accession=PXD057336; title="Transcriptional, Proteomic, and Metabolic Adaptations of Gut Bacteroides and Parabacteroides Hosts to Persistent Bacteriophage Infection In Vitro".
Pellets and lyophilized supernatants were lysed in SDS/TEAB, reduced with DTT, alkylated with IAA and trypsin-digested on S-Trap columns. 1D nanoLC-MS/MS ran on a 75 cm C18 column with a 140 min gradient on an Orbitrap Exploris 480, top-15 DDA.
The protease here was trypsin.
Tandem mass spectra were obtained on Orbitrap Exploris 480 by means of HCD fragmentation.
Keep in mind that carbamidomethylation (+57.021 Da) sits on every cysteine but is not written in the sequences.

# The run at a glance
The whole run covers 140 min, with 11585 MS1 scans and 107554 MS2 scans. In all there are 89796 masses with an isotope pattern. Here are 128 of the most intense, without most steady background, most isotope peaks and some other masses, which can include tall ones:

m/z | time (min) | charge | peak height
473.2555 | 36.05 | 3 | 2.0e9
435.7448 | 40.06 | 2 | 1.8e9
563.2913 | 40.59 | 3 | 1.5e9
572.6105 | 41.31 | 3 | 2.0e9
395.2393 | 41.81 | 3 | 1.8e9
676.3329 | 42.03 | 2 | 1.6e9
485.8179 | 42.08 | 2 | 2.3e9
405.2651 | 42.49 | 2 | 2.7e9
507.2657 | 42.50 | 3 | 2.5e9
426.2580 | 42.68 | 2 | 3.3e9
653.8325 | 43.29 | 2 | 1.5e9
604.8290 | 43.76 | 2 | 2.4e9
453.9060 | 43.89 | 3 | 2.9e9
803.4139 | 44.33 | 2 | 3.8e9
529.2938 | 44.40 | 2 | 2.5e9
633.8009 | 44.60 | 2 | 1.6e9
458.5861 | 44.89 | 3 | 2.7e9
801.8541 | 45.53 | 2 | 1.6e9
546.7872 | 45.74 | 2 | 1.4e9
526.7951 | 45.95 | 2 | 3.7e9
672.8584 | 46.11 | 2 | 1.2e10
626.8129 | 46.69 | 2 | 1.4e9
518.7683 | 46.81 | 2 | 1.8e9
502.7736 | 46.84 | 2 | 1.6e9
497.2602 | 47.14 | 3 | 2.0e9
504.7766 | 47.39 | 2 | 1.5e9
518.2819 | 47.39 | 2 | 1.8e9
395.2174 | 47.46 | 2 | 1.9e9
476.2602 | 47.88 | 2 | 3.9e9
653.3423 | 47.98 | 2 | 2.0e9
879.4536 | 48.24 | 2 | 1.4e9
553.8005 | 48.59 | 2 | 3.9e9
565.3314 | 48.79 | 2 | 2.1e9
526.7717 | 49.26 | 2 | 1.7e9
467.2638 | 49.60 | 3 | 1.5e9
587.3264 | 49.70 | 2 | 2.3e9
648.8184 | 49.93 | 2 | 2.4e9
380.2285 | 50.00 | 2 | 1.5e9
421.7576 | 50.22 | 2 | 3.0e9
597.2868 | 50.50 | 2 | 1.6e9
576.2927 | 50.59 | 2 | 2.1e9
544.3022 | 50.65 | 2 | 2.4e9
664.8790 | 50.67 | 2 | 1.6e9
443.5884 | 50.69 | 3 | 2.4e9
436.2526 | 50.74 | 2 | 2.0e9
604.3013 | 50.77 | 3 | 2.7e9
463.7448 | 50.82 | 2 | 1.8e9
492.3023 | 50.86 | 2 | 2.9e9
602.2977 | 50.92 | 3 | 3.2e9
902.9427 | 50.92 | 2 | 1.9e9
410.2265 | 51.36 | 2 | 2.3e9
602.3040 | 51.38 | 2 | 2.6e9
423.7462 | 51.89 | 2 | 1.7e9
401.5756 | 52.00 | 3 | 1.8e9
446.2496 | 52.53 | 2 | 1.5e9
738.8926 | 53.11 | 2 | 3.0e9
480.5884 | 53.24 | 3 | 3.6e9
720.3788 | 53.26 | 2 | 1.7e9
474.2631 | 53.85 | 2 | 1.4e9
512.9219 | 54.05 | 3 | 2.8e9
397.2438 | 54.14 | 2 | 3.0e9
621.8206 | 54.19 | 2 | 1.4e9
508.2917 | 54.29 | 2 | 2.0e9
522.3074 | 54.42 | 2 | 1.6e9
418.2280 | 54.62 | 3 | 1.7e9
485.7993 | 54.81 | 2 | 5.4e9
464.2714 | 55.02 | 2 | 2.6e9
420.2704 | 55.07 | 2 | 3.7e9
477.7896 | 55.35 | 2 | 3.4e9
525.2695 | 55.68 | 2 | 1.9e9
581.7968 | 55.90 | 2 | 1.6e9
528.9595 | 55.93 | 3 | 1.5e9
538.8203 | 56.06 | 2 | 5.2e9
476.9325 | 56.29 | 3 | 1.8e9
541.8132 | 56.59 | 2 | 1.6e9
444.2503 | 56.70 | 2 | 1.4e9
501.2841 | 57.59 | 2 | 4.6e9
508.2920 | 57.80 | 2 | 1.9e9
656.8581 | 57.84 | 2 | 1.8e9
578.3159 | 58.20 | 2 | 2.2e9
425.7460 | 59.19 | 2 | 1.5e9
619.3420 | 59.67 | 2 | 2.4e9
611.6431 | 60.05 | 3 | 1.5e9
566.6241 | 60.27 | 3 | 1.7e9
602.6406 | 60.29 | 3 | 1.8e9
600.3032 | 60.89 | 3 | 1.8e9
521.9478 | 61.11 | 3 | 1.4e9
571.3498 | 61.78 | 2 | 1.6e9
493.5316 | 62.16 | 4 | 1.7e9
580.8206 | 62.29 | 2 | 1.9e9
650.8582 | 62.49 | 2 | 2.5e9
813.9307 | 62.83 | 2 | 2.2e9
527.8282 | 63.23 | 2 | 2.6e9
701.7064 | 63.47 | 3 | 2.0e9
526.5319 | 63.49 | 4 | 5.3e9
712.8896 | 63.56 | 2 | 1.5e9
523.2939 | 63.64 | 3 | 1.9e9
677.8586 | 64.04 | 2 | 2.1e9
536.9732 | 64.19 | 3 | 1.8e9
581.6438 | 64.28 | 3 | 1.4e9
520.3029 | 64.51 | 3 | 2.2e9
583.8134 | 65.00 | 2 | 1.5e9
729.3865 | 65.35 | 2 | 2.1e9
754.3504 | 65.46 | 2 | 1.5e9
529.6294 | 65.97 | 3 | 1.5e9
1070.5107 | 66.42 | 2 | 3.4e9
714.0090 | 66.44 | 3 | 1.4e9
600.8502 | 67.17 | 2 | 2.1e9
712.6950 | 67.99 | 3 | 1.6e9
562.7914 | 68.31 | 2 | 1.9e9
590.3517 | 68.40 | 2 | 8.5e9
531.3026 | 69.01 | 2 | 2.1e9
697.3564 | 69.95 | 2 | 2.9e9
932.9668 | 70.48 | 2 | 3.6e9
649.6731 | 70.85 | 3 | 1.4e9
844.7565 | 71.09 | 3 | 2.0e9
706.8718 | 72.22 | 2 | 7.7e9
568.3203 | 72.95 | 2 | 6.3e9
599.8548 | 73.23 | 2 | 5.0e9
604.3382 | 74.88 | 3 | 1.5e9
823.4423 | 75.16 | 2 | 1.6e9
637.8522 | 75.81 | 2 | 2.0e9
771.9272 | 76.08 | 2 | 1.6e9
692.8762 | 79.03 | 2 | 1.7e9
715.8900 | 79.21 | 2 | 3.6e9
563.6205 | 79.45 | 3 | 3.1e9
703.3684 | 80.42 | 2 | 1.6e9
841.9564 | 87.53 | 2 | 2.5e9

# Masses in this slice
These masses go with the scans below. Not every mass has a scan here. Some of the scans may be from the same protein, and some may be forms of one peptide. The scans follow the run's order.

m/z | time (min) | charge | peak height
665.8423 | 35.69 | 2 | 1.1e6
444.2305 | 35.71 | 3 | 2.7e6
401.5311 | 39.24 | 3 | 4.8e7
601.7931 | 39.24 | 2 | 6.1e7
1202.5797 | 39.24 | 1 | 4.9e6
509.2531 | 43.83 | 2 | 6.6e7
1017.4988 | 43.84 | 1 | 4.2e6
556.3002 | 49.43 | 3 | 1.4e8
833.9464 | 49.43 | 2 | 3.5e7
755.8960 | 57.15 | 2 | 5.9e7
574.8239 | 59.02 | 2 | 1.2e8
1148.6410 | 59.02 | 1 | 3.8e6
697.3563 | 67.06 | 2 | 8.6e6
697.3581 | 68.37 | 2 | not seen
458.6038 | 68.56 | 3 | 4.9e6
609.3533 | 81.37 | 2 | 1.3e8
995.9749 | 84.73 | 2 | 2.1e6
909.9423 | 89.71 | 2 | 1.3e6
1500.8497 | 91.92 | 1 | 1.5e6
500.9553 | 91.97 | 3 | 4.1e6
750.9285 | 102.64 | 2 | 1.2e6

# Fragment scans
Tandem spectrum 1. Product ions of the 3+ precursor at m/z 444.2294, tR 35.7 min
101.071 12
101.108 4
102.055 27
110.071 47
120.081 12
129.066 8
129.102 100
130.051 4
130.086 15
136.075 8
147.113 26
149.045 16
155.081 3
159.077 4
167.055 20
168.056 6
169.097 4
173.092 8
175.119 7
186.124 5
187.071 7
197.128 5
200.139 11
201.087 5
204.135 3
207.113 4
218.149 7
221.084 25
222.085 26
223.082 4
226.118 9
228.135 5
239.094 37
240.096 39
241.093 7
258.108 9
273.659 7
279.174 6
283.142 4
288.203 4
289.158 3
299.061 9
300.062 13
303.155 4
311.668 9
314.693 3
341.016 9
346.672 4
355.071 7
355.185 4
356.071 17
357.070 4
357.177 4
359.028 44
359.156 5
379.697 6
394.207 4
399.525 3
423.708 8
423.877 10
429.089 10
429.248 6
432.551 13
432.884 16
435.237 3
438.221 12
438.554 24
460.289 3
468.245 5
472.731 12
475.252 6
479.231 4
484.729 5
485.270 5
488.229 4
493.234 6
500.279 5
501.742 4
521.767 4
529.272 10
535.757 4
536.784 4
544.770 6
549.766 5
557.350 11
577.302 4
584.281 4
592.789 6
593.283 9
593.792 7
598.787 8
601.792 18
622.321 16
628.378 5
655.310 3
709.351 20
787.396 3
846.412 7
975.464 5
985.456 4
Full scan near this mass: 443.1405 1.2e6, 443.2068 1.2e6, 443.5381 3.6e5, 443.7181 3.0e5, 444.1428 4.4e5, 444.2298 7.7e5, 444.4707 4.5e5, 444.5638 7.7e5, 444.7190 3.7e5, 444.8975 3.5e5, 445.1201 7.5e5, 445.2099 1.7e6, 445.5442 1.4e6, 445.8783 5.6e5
Peak annotations:
147.113: y1
218.149: y2
475.252: y4
846.412: y7
423.708: y7++
975.464: y8
488.229: y8++
544.770: y9++
601.792: y10++
485.270: b4
622.321: b5
311.668: b5++
709.351: b6
355.185: b6++
985.456: b8
493.234: b8++
592.789: b10++
129.102: y1-H2O
130.086: y1-NH3
200.139: y2-H2O
479.231: y8-H2O++
535.757: y9-H2O++
593.283: y10-NH3++
226.118: b2-NH3
468.245: b4-NH3
303.155: b5-NH3++
346.672: b6-NH3++
484.729: b8-NH3++
584.281: b10-NH3++
101.108: a1
438.221: precursor-H2O+++
438.554: precursor-NH3+++
357.177: int. NLE
101.071: immonium Q
102.055: immonium E
110.071: immonium H
120.081: immonium F
Assignment: KNLEHSFEQAK
Match confidence: 99%
Protein: Cell division protein FtsA (ftsA, A0A3E4KPU9, Bacteroides intestinalis)

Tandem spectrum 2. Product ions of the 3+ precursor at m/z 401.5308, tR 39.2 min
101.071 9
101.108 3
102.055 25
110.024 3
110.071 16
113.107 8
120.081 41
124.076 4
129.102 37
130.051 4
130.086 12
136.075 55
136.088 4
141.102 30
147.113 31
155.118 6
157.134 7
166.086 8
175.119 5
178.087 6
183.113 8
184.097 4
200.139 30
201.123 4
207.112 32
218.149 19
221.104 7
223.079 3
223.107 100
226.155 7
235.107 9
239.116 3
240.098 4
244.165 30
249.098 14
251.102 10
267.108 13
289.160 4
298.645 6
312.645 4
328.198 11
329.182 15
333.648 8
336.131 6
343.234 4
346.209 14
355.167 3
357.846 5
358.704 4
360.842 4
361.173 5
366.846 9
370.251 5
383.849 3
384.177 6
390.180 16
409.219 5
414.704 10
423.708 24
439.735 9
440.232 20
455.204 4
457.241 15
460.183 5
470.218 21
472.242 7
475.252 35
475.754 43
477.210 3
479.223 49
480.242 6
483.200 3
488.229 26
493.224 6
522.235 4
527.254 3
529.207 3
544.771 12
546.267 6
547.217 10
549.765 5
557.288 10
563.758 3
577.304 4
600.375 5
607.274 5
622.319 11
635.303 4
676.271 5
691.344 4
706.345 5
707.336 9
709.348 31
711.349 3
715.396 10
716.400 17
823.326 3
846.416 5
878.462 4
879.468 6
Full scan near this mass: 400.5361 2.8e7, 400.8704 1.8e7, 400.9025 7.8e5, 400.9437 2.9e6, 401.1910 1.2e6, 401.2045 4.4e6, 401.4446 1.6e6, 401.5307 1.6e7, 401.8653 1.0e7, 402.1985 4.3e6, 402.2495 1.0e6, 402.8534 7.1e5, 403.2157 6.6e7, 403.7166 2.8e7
Against scan 1, this peptide measures about 128.10 Da lighter. Shared peaks include that scan's y1, y2, y4, y7, y7++, y8++ and y9++.
Peak annotations:
147.113: y1
218.149: y2
346.209: y3
475.252: y4
622.319: y5
709.348: y6
846.416: y7
423.708: y7++
488.229: y8++
544.771: y9++
493.224: b8++
129.102: y1-H2O
130.086: y1-NH3
201.123: y2-NH3
328.198: y3-H2O
457.241: y4-H2O
691.344: y6-H2O
414.704: y7-H2O++
479.223: y8-H2O++
477.210: b4-NH3
200.139: a2
329.182: a3
101.071: immonium Q
101.108: immonium K
102.055: immonium E
110.071: immonium H
120.081: immonium F
Assignment: NLEHSFEQAK
Match confidence: 99%
Protein: Cell division protein FtsA (ftsA, A0A3E4KPU9, Bacteroides intestinalis)
Likely co-fragmented peptide: SYAYDKEVPK, 3+, precursor 400.54. Ions: y2 244.165, b2 251.102, y3 343.234, y5 600.375, y6 715.396, y7 878.462

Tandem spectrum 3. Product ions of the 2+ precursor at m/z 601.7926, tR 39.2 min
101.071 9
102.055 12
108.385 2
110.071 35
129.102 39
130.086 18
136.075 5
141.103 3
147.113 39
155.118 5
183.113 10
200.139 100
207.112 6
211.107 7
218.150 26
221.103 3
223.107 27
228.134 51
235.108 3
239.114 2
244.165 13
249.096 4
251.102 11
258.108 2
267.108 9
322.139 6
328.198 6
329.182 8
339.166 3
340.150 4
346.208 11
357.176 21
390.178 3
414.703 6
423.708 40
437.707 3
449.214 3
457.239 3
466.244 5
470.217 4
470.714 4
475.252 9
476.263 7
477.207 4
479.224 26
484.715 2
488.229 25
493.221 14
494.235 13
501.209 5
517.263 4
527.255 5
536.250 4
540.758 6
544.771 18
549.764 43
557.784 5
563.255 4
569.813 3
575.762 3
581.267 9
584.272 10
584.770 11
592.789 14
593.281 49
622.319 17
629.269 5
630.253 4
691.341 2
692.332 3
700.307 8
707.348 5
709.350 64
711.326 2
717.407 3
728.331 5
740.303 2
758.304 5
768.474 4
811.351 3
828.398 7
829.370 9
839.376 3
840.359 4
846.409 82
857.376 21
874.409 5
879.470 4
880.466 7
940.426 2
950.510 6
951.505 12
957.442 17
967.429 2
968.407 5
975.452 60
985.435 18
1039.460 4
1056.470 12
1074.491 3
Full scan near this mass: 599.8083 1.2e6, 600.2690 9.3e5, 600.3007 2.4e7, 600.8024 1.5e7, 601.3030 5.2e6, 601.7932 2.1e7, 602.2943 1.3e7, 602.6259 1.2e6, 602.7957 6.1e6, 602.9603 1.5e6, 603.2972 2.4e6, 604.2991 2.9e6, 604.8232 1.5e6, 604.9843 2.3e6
The same neutral mass as scan 2, at another charge and at about the same time. Recurring here: scan 2's y3, y4, y5, y6, y7, y7++, y8++ and y9++.
Peak annotations:
147.113: y1
218.150: y2
346.208: y3
475.252: y4
622.319: y5
709.350: y6
846.409: y7
423.708: y7++
975.452: y8
488.229: y8++
544.771: y9++
228.134: b2
357.176: b3
494.235: b4
581.267: b5
728.331: b6
857.376: b7
985.435: b8
493.221: b8++
1056.470: b9
129.102: y1-H2O
130.086: y1-NH3
328.198: y3-H2O
457.239: y4-H2O
691.341: y6-H2O
828.398: y7-H2O
414.703: y7-H2O++
957.442: y8-H2O
479.224: y8-H2O++
211.107: b2-NH3
339.166: b3-H2O
340.150: b3-NH3
477.207: b4-NH3
563.255: b5-H2O
967.429: b8-H2O
968.407: b8-NH3
200.139: a2
329.182: a3
592.789: precursor-H2O++
593.281: precursor-NH3++
207.112: int. SF-CO
235.108: int. SF
239.114: int. EH-CO
249.096: int. EH-H2O
258.108: int. EQ
267.108: int. EH
501.209: int. EHSF
101.071: immonium Q
102.055: immonium E
110.071: immonium H
Assignment: NLEHSFEQAK
Match confidence: 99%
Protein: Cell division protein FtsA (ftsA, A0A3E4KPU9, Bacteroides intestinalis)

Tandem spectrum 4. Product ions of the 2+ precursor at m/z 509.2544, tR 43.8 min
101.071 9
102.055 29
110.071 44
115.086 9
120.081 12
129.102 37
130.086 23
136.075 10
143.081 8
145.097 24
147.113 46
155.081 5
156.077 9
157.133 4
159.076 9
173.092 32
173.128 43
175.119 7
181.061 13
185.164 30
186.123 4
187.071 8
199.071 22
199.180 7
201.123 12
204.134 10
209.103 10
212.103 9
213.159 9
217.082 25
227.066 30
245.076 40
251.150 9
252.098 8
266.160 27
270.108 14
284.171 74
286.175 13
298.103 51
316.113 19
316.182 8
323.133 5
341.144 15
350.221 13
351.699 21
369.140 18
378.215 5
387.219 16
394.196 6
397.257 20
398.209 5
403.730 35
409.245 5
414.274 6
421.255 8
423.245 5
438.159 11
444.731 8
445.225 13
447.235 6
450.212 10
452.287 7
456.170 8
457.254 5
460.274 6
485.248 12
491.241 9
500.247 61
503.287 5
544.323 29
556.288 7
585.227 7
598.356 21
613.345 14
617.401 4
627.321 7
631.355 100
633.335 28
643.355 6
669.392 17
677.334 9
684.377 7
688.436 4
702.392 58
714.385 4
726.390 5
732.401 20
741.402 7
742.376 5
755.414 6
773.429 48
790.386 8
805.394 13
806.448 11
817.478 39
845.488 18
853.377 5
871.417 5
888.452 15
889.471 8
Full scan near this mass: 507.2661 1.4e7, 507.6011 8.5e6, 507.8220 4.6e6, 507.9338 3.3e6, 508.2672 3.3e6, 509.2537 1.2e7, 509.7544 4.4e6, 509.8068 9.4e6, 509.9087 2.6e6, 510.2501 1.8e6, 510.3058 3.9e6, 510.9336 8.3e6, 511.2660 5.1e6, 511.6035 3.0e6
Peak annotations:
147.113: y1
284.171: y2
397.257: y3
544.323: y4
631.355: y5
316.182: y5++
702.392: y6
351.699: y6++
773.429: y7
387.219: y7++
888.452: y8
444.731: y8++
245.076: b2
316.113: b3
129.102: y1-H2O
130.086: y1-NH3
266.160: y2-H2O
613.345: y5-H2O
684.377: y6-H2O
755.414: y7-H2O
378.215: y7-H2O++
227.066: b2-H2O
298.103: b3-H2O
369.140: b4-H2O
456.170: b5-H2O
853.377: b8-H2O
102.055: a1
217.082: a2
500.247: precursor-H2O++
115.086: int. AA-CO
143.081: int. AA
159.076: int. AS
187.071: int. DA
251.150: int. IH
485.248: int. SFIH
110.071: immonium H
120.081: immonium F
Assignment: EDAASFIHK
Match confidence: 99%
Protein: Cell division protein FtsA (ftsA, A0A3E4KPU9, Bacteroides intestinalis)
Likely co-fragmented peptide: VLHAPSPIGK, 2+, precursor 509.81. Ions: y2 204.134, b2 213.159, b3 350.221, b4 421.255, y6 598.356, y7 669.392, y8 806.448

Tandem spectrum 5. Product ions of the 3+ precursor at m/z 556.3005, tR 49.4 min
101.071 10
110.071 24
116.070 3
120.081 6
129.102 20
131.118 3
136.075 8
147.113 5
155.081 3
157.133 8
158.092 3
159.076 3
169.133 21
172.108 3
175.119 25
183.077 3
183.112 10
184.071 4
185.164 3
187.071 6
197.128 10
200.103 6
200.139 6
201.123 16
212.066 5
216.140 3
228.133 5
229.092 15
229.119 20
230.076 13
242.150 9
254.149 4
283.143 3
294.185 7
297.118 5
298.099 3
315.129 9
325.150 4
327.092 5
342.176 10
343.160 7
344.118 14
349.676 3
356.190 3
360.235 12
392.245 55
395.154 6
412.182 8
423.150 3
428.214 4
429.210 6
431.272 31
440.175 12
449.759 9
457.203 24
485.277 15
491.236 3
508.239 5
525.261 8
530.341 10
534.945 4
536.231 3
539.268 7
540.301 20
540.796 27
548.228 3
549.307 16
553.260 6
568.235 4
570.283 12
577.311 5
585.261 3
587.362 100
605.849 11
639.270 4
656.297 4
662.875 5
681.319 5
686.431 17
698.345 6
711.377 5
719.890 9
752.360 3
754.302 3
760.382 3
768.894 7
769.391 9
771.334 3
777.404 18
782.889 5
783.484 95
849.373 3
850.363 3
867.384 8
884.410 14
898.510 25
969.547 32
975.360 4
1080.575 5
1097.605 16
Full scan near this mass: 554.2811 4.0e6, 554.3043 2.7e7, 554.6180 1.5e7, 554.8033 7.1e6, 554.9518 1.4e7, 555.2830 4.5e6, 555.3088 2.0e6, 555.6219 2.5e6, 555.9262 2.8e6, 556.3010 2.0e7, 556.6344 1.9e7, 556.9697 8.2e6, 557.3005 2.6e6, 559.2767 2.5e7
Peak annotations:
175.119: y1
360.235: y3
431.272: y4
216.140: y4++
530.341: y5
587.362: y6
294.185: y6++
686.431: y7
783.484: y8
392.245: y8++
898.510: y9
449.759: y9++
969.547: y10
485.277: y10++
1097.605: y11
549.307: y11++
605.849: y12++
662.875: y13++
719.890: y14++
777.404: y15++
229.119: b2
343.160: b3
457.203: b4
570.283: b5
698.345: b6
769.391: b7
884.410: b8
158.092: y1-NH3
172.108: y3-NH3++
1080.575: y11-NH3
540.301: y11-H2O++
540.796: y11-NH3++
711.377: y14-NH3++
768.894: y15-NH3++
325.150: b3-H2O
440.175: b4-NH3
553.260: b5-NH3
681.319: b6-NH3
752.360: b7-NH3
867.384: b8-NH3
201.123: a2
429.210: a4
159.076: int. AD-CO
169.133: int. PV-CO
187.071: int. AD
197.128: int. PV
200.103: int. QA
200.139: int. NL-CO
228.133: int. NL
229.092: int. NN
230.076: int. DN
242.150: int. LQ
254.149: int. PVG
315.129: int. QAD
342.176: int. NNL
344.118: int. DNN
356.190: int. NLQ
412.182: int. QADP
428.214: int. LQAD
101.071: immonium Q
Assignment: IDNNLQADPVGVAGKR
Match confidence: 99%
Protein: Cell division protein FtsA (ftsA, A0A3E4KPU9, Bacteroides intestinalis)

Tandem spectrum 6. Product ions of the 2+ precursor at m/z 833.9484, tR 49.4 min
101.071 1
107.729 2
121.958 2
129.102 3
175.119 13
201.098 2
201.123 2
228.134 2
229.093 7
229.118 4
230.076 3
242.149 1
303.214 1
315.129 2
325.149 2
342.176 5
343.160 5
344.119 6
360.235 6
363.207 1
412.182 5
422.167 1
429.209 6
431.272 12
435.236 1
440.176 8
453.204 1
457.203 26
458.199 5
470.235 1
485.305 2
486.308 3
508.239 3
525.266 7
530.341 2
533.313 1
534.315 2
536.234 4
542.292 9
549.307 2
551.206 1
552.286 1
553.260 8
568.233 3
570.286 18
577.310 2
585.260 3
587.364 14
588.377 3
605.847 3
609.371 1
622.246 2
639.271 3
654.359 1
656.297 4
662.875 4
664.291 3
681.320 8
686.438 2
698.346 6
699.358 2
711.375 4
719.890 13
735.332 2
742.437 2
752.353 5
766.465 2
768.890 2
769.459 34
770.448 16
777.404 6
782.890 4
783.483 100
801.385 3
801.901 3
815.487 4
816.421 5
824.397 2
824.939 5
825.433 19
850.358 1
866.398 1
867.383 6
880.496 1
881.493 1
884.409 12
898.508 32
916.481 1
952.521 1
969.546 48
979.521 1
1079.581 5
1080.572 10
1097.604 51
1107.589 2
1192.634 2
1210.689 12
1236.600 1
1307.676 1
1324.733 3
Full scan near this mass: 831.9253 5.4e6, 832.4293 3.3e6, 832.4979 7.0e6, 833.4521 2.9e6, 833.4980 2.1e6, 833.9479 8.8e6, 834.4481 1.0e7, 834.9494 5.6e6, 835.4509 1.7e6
Same neutral mass as scan 5, at another charge and at about the same time. Shared peaks include scan 5's y9, y10, y11, y11++, y12++, y13++, y14++ and y15++.
Peak annotations:
175.119: y1
303.214: y2
360.235: y3
431.272: y4
530.341: y5
587.364: y6
783.483: y8
898.508: y9
969.546: y10
1097.604: y11
549.307: y11++
1210.689: y12
605.847: y12++
1324.733: y13
662.875: y13++
719.890: y14++
777.404: y15++
229.118: b2
343.160: b3
457.203: b4
570.286: b5
698.346: b6
884.409: b8
880.496: y9-H2O
952.521: y10-NH3
1080.572: y11-NH3
654.359: y13-NH3++
711.375: y14-NH3++
768.890: y15-NH3++
325.149: b3-H2O
440.176: b4-NH3
553.260: b5-NH3
681.320: b6-NH3
752.353: b7-NH3
866.398: b8-H2O
867.383: b8-NH3
201.123: a2
429.209: a4
542.292: a5
824.939: precursor-H2O++
825.433: precursor-NH3++
201.098: int. NN-CO
228.134: int. NL
229.093: int. NN
230.076: int. DN
242.149: int. LQ
315.129: int. QAD
342.176: int. NNL
344.119: int. DNN
412.182: int. QADP
470.235: int. NNLQ
101.071: immonium Q
881.493: y9-H2O 13C
Assignment: IDNNLQADPVGVAGKR
Match confidence: 99%
Protein: Cell division protein FtsA (ftsA, A0A3E4KPU9, Bacteroides intestinalis)

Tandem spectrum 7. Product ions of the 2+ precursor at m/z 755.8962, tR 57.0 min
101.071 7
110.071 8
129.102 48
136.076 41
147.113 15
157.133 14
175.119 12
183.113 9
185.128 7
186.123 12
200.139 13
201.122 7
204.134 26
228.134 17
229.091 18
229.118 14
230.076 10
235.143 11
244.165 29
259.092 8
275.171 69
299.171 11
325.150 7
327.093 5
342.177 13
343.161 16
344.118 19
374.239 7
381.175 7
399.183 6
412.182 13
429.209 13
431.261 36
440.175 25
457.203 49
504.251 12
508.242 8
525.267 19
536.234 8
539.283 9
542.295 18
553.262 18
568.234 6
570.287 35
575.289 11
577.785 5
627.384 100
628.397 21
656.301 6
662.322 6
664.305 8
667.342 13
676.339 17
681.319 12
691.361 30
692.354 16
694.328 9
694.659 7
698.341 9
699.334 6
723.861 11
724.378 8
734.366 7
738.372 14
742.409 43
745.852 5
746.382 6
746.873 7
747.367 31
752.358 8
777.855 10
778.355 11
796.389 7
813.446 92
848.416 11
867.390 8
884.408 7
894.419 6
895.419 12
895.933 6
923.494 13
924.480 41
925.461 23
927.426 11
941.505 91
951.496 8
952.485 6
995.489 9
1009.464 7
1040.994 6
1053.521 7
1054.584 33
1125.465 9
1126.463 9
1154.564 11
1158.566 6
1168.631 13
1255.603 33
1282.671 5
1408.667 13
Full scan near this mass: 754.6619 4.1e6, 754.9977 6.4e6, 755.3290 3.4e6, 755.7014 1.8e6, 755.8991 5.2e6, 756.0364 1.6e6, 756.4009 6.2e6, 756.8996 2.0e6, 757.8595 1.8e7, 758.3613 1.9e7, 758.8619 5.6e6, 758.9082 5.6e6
Compared with scan 5, the neutral mass is about 156.10 Da lighter. Shared peaks include that scan's b2, b3, b4, b5, b6 and b8. Shifted by that mass: scan 5's y3 to 204.134 (y2 here), y4 to 275.171 (y3 here), y5 to 374.239 (y4 here), y6 to 431.261 (y5 here), y8 to 627.384 (y7 here).
Peak annotations:
147.113: y1
204.134: y2
275.171: y3
374.239: y4
431.261: y5
627.384: y7
742.409: y8
813.446: y9
941.505: y10
1054.584: y11
1168.631: y12
1282.671: y13
229.118: b2
343.161: b3
457.203: b4
570.287: b5
698.341: b6
884.408: b8
129.102: y1-H2O
186.123: y2-H2O
923.494: y10-H2O
924.480: y10-NH3
325.150: b3-H2O
440.175: b4-NH3
553.262: b5-NH3
681.319: b6-NH3
752.358: b7-NH3
867.390: b8-NH3
201.122: a2
429.209: a4
542.295: a5
200.139: int. NL-CO
228.134: int. NL
229.091: int. NN
230.076: int. DN
342.177: int. NNL
344.118: int. DNN
412.182: int. QADP
101.071: immonium Q
Assignment: IDNNLQADPVGVAGK
Match confidence: 99%
Protein: Cell division protein FtsA (ftsA, A0A3E4KPU9, Bacteroides intestinalis)

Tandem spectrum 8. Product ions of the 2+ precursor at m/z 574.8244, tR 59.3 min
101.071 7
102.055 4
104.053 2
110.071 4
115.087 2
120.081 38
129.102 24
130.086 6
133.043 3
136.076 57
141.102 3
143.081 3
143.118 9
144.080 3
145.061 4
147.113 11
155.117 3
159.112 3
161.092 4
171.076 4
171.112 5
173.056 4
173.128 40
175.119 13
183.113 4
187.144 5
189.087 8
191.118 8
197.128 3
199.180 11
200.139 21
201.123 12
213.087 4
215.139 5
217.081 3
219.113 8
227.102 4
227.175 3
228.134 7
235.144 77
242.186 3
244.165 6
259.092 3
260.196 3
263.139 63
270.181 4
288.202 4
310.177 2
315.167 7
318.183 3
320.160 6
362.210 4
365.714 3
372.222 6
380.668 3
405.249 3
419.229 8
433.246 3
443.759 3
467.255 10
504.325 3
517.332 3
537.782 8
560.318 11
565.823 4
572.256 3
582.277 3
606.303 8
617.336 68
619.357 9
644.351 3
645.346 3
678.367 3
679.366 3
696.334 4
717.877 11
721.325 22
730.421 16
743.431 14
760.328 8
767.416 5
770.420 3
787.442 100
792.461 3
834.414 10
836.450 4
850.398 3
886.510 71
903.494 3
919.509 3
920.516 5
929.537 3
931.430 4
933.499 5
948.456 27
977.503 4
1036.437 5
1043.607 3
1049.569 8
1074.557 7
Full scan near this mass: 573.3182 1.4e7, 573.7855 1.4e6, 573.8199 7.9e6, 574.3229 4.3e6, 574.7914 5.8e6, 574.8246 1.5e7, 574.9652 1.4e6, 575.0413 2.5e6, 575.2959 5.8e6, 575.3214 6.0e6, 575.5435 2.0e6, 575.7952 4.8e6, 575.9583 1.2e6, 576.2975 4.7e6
Peak annotations:
175.119: y1
288.202: y2
560.318: y5
617.336: y6
730.421: y7
365.714: y7++
787.442: y8
886.510: y9
443.759: y9++
1049.569: y10
263.139: b2
362.210: b3
419.229: b4
770.420: y8-NH3
235.144: a2
565.823: precursor-H2O++
143.118: int. GI-CO
171.112: int. GI
173.128: int. SL-CO
183.113: int. SL-H2O
201.123: int. SL
228.134: int. GIG
270.181: int. VGI
320.160: int. YVG
433.246: int. YVGI
101.071: immonium Q
136.076: immonium Y
Assignment: VYVGIGGQSLR
Match confidence: 99%
Protein: Cell division protein FtsA (ftsA, A0A3E4KPU9, Bacteroides intestinalis)

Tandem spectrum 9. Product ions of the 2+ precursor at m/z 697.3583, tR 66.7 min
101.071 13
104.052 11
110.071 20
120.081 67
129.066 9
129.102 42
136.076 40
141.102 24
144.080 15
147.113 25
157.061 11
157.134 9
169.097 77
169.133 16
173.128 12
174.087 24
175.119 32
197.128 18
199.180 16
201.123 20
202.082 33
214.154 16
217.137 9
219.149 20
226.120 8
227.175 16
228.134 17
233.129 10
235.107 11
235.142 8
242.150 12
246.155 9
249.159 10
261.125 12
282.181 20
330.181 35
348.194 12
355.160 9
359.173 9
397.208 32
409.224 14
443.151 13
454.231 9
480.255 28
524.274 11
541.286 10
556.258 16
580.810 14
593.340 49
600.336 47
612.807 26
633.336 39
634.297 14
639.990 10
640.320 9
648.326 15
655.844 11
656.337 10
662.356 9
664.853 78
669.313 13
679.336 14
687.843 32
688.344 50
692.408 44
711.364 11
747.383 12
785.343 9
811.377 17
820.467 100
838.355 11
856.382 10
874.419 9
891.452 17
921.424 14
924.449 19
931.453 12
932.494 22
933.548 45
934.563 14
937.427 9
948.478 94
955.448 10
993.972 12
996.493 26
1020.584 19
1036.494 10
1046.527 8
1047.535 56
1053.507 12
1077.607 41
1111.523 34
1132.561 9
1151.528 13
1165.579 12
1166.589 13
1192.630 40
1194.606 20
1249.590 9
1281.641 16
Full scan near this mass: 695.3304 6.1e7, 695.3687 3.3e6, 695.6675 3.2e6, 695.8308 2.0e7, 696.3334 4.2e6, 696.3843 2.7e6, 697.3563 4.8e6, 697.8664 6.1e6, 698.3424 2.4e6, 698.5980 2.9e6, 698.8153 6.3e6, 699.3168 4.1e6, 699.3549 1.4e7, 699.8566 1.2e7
Peak annotations:
175.119: y1
246.155: y2
409.224: y3
480.255: y4
593.340: y5
692.408: y6
820.467: y7
933.548: y8
1020.584: y9
1077.607: y10
1192.630: y11
202.082: b2
443.151: b5-H2O
174.087: a2
688.344: precursor-H2O++
348.194: int. LAY
101.071: immonium Q
136.076: immonium Y
Assignment: NSDGSIQVLAYAR
Match confidence: 99%
Protein: Cell division protein FtsA (ftsA, A0A3E4KPU9, Bacteroides intestinalis)

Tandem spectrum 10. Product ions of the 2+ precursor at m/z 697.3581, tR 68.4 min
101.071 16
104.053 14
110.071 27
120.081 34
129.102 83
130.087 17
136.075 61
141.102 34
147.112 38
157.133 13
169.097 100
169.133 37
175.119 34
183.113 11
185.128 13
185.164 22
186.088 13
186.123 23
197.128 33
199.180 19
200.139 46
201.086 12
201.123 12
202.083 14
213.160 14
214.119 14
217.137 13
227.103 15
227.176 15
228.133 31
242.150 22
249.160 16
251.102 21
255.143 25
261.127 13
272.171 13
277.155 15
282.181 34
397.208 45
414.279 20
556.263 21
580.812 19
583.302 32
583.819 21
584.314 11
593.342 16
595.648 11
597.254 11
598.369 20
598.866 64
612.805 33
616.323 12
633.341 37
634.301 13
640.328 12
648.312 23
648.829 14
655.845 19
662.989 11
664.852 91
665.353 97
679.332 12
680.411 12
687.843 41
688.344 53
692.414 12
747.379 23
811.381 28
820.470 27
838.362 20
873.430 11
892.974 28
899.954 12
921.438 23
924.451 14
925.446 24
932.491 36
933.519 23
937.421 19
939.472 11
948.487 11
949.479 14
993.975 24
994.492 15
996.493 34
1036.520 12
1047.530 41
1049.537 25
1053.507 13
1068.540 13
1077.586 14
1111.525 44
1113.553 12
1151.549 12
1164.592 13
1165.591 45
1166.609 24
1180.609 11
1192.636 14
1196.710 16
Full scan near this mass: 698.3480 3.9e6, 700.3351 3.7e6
The same precursor as scan 9, but 2 min later. Recurring here: that scan's b2, y1, y5, y6, y7 and y11.
Peak annotations:
175.119: y1
593.342: y5
692.414: y6
820.470: y7
1192.636: y11
640.328: y12++
202.083: b2
688.344: precursor-H2O++
101.071: immonium Q
136.075: immonium Y
Assignment: NSDGSIQVLAYAR
Match confidence: 90%
Protein: Cell division protein FtsA (ftsA, A0A3E4KPU9, Bacteroides intestinalis)

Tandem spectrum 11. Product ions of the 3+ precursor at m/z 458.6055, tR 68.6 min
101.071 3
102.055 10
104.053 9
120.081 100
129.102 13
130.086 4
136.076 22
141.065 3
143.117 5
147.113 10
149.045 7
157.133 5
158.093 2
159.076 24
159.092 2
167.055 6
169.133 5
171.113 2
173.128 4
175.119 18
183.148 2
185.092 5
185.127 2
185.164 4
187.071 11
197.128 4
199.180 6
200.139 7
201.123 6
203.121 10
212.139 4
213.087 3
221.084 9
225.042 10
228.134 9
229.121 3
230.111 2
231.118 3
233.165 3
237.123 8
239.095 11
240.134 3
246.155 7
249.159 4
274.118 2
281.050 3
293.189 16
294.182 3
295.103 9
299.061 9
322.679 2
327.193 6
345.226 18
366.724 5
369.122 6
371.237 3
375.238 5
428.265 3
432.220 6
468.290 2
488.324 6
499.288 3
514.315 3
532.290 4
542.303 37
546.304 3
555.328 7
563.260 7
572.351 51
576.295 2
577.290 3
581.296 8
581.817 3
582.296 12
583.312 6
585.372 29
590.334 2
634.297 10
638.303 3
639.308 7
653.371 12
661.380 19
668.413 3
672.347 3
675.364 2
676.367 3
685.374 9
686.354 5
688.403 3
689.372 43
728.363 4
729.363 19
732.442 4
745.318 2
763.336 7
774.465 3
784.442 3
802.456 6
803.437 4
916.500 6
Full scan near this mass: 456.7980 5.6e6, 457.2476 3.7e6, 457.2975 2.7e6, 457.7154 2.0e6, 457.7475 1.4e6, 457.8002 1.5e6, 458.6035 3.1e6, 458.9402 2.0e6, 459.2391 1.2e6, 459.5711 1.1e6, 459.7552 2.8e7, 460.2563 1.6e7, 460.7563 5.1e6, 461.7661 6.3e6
Peak annotations:
175.119: y1
246.155: y2
345.226: y3
572.351: y5
371.237: b3
428.265: b4
542.303: b5
689.372: b6
802.456: b7
916.500: b8
158.093: y1-NH3
555.328: y5-NH3
668.413: y6-NH3
672.347: b6-NH3
784.442: b7-H2O
661.380: a6
774.465: a7
120.081: immonium F
Assignment: RITGNFLNIVAR
Match confidence: 99%
Protein: Cell division protein FtsA (ftsA, A0A3E4KPU9, Bacteroides intestinalis)
Likely co-fragmented peptide: VQSALLEAMQER, 3+, precursor 458.91. Ions: b2 228.134, y3 432.220, b5 499.288, y4 563.260, y5 634.297, y6 763.336

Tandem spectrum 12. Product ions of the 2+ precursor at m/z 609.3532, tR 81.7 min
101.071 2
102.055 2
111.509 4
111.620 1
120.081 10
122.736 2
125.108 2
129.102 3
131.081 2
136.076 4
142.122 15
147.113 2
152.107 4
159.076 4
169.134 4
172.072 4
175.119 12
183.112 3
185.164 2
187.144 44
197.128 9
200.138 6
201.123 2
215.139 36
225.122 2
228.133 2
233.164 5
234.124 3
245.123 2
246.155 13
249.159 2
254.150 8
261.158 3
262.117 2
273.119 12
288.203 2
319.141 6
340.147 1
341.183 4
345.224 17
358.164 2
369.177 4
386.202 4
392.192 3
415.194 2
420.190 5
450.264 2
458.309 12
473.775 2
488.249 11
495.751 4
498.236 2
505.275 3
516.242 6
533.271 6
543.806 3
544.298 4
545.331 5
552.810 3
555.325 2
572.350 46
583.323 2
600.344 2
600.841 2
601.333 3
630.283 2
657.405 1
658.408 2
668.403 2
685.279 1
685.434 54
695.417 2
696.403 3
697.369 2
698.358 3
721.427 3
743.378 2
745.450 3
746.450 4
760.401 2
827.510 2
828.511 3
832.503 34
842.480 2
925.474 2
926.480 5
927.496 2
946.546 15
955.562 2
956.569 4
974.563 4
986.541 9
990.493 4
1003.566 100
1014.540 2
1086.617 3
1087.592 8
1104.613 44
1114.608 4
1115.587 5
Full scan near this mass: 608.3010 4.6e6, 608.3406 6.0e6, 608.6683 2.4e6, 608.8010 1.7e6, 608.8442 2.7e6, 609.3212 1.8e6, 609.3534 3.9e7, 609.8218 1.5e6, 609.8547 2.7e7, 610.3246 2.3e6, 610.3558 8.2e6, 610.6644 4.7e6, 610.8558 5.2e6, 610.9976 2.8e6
Relative to scan 11, the neutral mass is about 156.10 Da lighter. Shared peaks include scan 11's y1, y2, y3 and y5. Moved by the same mass: that scan's b3 to 215.139 (b2 here), b5 to 386.202 (b4 here), b6 to 533.271 (b5 here), b8 to 760.401 (b7 here).
Peak annotations:
175.119: y1
246.155: y2
345.224: y3
458.309: y4
572.350: y5
685.434: y6
832.503: y7
946.546: y8
473.775: y8++
1003.566: y9
1104.613: y10
552.810: y10++
215.139: b2
386.202: b4
533.271: b5
760.401: b7
555.325: y5-NH3
668.403: y6-NH3
986.541: y9-NH3
1087.592: y10-NH3
543.806: y10-H2O++
544.298: y10-NH3++
197.128: b2-H2O
254.150: b3-H2O
369.177: b4-NH3
516.242: b5-NH3
187.144: a2
505.275: a5
600.344: precursor-H2O++
600.841: precursor-NH3++
131.081: int. TG-CO
159.076: int. TG
172.072: int. GN
200.138: int. LN-CO
228.133: int. LN
233.164: int. FL-CO
234.124: int. NF-CO
261.158: int. FL
262.117: int. NF
273.119: int. TGN
319.141: int. GNF
420.190: int. TGNF
120.081: immonium F
Assignment: ITGNFLNIVAR
Match confidence: 99%
Protein: Cell division protein FtsA (ftsA, A0A3E4KPU9, Bacteroides intestinalis)

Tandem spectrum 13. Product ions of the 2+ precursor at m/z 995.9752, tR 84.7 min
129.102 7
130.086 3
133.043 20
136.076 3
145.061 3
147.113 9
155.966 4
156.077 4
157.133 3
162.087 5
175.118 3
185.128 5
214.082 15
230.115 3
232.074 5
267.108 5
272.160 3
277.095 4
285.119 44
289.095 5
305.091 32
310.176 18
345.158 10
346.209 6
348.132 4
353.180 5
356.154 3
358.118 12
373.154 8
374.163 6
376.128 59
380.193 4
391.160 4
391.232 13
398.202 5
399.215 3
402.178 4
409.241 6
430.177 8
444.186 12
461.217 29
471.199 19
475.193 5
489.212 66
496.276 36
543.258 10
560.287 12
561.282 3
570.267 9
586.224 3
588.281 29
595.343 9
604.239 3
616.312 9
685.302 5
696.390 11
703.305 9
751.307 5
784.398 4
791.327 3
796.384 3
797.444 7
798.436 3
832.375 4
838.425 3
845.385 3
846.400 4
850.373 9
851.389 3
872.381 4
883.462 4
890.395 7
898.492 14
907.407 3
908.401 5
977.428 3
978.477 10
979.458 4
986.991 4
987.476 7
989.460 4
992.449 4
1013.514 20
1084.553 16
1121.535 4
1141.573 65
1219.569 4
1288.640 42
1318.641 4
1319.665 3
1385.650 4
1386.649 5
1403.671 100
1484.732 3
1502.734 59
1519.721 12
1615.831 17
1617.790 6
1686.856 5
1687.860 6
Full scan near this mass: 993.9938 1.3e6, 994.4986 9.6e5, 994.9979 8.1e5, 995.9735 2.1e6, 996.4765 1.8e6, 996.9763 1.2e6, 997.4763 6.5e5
Peak annotations:
147.113: y1
310.176: y2
409.241: y3
496.276: y4
595.343: y5
696.390: y6
797.444: y7
898.492: y8
1013.514: y9
1084.553: y10
1141.573: y11
1288.640: y12
1403.671: y13
1502.734: y14
1615.831: y15
1686.856: y16
145.061: b2
305.091: b3
376.128: b4
489.212: b5
588.281: b6
703.305: b7
850.373: b8
129.102: y1-H2O
130.086: y1-NH3
391.232: y3-H2O
1385.650: y13-H2O
1386.649: y13-NH3
1484.732: y14-H2O
358.118: b4-H2O
471.199: b5-H2O
570.267: b6-H2O
685.302: b7-H2O
277.095: a3
348.132: a4
461.217: a5
560.287: a6
157.133: int. AL-CO
185.128: int. AL
232.074: int. CA
289.095: int. GCA
345.158: int. CAL
391.160: int. DFGA
402.178: int. GCAL
133.043: immonium C(cam)
136.076: immonium Y
1687.860: y16 13C
Assignment: SGCALVDFGADTTTVSVYK
Match confidence: 99%
Protein: Cell division protein FtsA (ftsA, A0A3E4KPU9, Bacteroides intestinalis)

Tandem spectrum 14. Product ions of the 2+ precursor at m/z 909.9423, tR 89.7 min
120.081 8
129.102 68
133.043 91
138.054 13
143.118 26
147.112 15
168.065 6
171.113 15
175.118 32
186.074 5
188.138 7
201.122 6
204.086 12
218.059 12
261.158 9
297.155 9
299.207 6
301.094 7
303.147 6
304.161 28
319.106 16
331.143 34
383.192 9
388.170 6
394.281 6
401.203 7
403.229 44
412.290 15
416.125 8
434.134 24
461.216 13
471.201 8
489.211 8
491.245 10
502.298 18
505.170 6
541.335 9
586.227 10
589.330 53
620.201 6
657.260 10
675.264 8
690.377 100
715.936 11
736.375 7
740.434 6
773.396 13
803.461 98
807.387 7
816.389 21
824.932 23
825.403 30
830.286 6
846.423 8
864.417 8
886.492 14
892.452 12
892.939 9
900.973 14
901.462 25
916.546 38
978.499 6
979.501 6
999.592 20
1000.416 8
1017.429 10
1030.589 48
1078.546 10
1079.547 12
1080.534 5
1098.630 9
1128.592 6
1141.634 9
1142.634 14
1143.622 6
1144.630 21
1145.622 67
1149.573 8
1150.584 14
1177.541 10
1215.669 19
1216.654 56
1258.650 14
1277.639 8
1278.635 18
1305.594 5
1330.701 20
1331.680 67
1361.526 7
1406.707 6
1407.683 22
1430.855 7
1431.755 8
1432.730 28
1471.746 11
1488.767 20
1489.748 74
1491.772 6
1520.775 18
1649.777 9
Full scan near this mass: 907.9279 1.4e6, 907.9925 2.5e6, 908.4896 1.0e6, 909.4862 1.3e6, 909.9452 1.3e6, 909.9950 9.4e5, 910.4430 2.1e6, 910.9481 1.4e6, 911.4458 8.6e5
Peak annotations:
147.112: y1
1177.541: y10
1305.594: y11
401.203: b4
773.396: b7
129.102: y1-H2O
383.192: b4-H2O
201.122: a2
Assignment: DITALQMEEAEAEQLK
Match confidence: 90%
Protein: Cell division protein FtsA (ftsA, A0A3E4KPU9, Bacteroides intestinalis)
Likely co-fragmented peptide: GICGTDANNLLTSVVER, 2+, precursor 909.94. Ions: b2 171.113, y1 175.118, y2 304.161, b3 331.143, y3 403.229, b5 489.211, y4 502.298, y5 589.330, y6 690.377, y7 803.461, y8 916.546, y9 1030.589, y10 1144.630, y11 1215.669, y12 1330.701, y14 1488.767

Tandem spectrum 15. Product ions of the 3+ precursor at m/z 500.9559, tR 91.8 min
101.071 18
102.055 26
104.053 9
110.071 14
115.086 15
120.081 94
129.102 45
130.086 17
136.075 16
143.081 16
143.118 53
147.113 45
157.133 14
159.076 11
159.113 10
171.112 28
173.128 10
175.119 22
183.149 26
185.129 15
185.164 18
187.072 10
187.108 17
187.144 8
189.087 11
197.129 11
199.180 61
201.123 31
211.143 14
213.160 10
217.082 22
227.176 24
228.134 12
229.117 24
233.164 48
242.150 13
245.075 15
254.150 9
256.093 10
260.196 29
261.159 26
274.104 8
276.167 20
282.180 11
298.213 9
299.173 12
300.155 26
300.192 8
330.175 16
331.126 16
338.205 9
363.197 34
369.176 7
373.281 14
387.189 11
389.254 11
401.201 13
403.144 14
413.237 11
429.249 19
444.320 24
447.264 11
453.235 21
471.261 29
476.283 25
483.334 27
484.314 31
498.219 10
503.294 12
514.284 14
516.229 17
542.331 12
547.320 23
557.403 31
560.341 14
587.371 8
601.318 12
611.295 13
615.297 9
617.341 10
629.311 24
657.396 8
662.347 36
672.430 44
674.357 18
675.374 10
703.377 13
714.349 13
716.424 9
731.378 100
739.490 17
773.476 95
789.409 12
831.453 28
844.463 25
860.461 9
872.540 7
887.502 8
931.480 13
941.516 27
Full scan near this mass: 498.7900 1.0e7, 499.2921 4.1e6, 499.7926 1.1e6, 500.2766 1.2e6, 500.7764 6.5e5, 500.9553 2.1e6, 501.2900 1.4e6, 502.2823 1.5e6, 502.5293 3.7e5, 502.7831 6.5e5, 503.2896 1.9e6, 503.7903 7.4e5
Peak annotations:
175.119: y1
276.167: y2
389.254: y3
503.294: y4
617.341: y5
674.357: y6
731.378: y7
844.463: y8
941.516: y9
471.261: y9++
261.159: b2
447.264: b4
560.341: b5
657.396: b6
714.349: y7-NH3
429.249: b4-H2O
542.331: b5-H2O
233.164: a2
228.134: int. LGG
282.180: int. LSV-H2O
300.192: int. LSV
120.081: immonium F
Assignment: FLSVLPLGGNNITR
Match confidence: 99%
Protein: Cell division protein FtsA (ftsA, A0A3E4KPU9, Bacteroides intestinalis)

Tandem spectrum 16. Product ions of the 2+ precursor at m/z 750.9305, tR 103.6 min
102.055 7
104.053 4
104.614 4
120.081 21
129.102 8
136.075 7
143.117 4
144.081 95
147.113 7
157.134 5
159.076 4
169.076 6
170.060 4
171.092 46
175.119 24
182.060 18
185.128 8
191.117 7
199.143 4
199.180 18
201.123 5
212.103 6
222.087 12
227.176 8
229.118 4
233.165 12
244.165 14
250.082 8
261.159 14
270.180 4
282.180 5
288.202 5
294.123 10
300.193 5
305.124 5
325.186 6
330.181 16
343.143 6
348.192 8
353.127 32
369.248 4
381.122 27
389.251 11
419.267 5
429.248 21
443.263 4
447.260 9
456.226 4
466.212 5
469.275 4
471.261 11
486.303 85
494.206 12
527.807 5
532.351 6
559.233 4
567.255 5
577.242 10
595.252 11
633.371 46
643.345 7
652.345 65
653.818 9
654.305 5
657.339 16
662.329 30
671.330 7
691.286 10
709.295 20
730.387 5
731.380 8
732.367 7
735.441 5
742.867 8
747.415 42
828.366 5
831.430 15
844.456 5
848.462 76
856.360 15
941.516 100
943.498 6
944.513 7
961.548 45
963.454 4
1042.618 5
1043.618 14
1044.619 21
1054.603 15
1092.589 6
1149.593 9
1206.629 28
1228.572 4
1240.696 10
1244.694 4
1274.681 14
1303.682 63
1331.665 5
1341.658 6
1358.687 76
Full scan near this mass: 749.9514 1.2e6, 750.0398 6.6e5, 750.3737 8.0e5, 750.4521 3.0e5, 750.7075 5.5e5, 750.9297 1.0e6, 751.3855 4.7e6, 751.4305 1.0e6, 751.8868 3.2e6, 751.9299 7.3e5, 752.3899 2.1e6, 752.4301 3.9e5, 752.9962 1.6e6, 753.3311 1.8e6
The same neutral mass as scan 15, at another charge, but 12 min later. Shared peaks include that scan's b2, b4, y1, y3, y7, y8, y9 and y9++.
Peak annotations:
175.119: y1
389.251: y3
731.380: y7
844.456: y8
941.516: y9
471.261: y9++
1054.603: y10
527.807: y10++
1240.696: y12
261.159: b2
348.192: b3
447.260: b4
330.181: b3-H2O
429.248: b4-H2O
233.165: a2
419.267: a4
120.081: immonium F
Assignment: FLSVLPLGGNNITR
Match confidence: 99%
Protein: Cell division protein FtsA (ftsA, A0A3E4KPU9, Bacteroides intestinalis)

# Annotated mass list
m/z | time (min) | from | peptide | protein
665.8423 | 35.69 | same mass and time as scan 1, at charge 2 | KNLEHSFEQAK | ftsA
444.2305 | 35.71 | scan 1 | KNLEHSFEQAK | ftsA
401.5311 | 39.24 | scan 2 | NLEHSFEQAK | ftsA
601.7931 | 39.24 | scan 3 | NLEHSFEQAK | ftsA
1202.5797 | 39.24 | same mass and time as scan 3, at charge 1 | NLEHSFEQAK | ftsA
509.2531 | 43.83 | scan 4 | EDAASFIHK | ftsA
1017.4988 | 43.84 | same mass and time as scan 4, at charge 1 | EDAASFIHK | ftsA
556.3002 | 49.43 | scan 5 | IDNNLQADPVGVAGKR | ftsA
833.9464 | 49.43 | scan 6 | IDNNLQADPVGVAGKR | ftsA
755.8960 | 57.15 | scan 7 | IDNNLQADPVGVAGK | ftsA
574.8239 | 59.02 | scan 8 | VYVGIGGQSLR | ftsA
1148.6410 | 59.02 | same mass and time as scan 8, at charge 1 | VYVGIGGQSLR | ftsA
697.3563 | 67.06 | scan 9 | NSDGSIQVLAYAR | ftsA
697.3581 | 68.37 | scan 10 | NSDGSIQVLAYAR | ftsA
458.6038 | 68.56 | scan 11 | RITGNFLNIVAR | ftsA
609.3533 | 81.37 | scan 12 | ITGNFLNIVAR | ftsA
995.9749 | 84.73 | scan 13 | SGCALVDFGADTTTVSVYK | ftsA
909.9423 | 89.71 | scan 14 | DITALQMEEAEAEQLK | ftsA
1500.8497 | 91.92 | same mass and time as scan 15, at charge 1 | FLSVLPLGGNNITR | ftsA
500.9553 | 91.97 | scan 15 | FLSVLPLGGNNITR | ftsA
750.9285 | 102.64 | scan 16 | FLSVLPLGGNNITR | ftsA

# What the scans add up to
- Scans 1, 2, 3, 4, 5, 6, 7, 8, 9, 10, 11, 12, 13, 14, 15 and 16: 12 peptides of Cell division protein FtsA (ftsA, A0A3E4KPU9, Bacteroides intestinalis). These scans cover residues 25-46, 77-87, 135-161, 166-176, 201-219 and 225-254 of its 474 residues.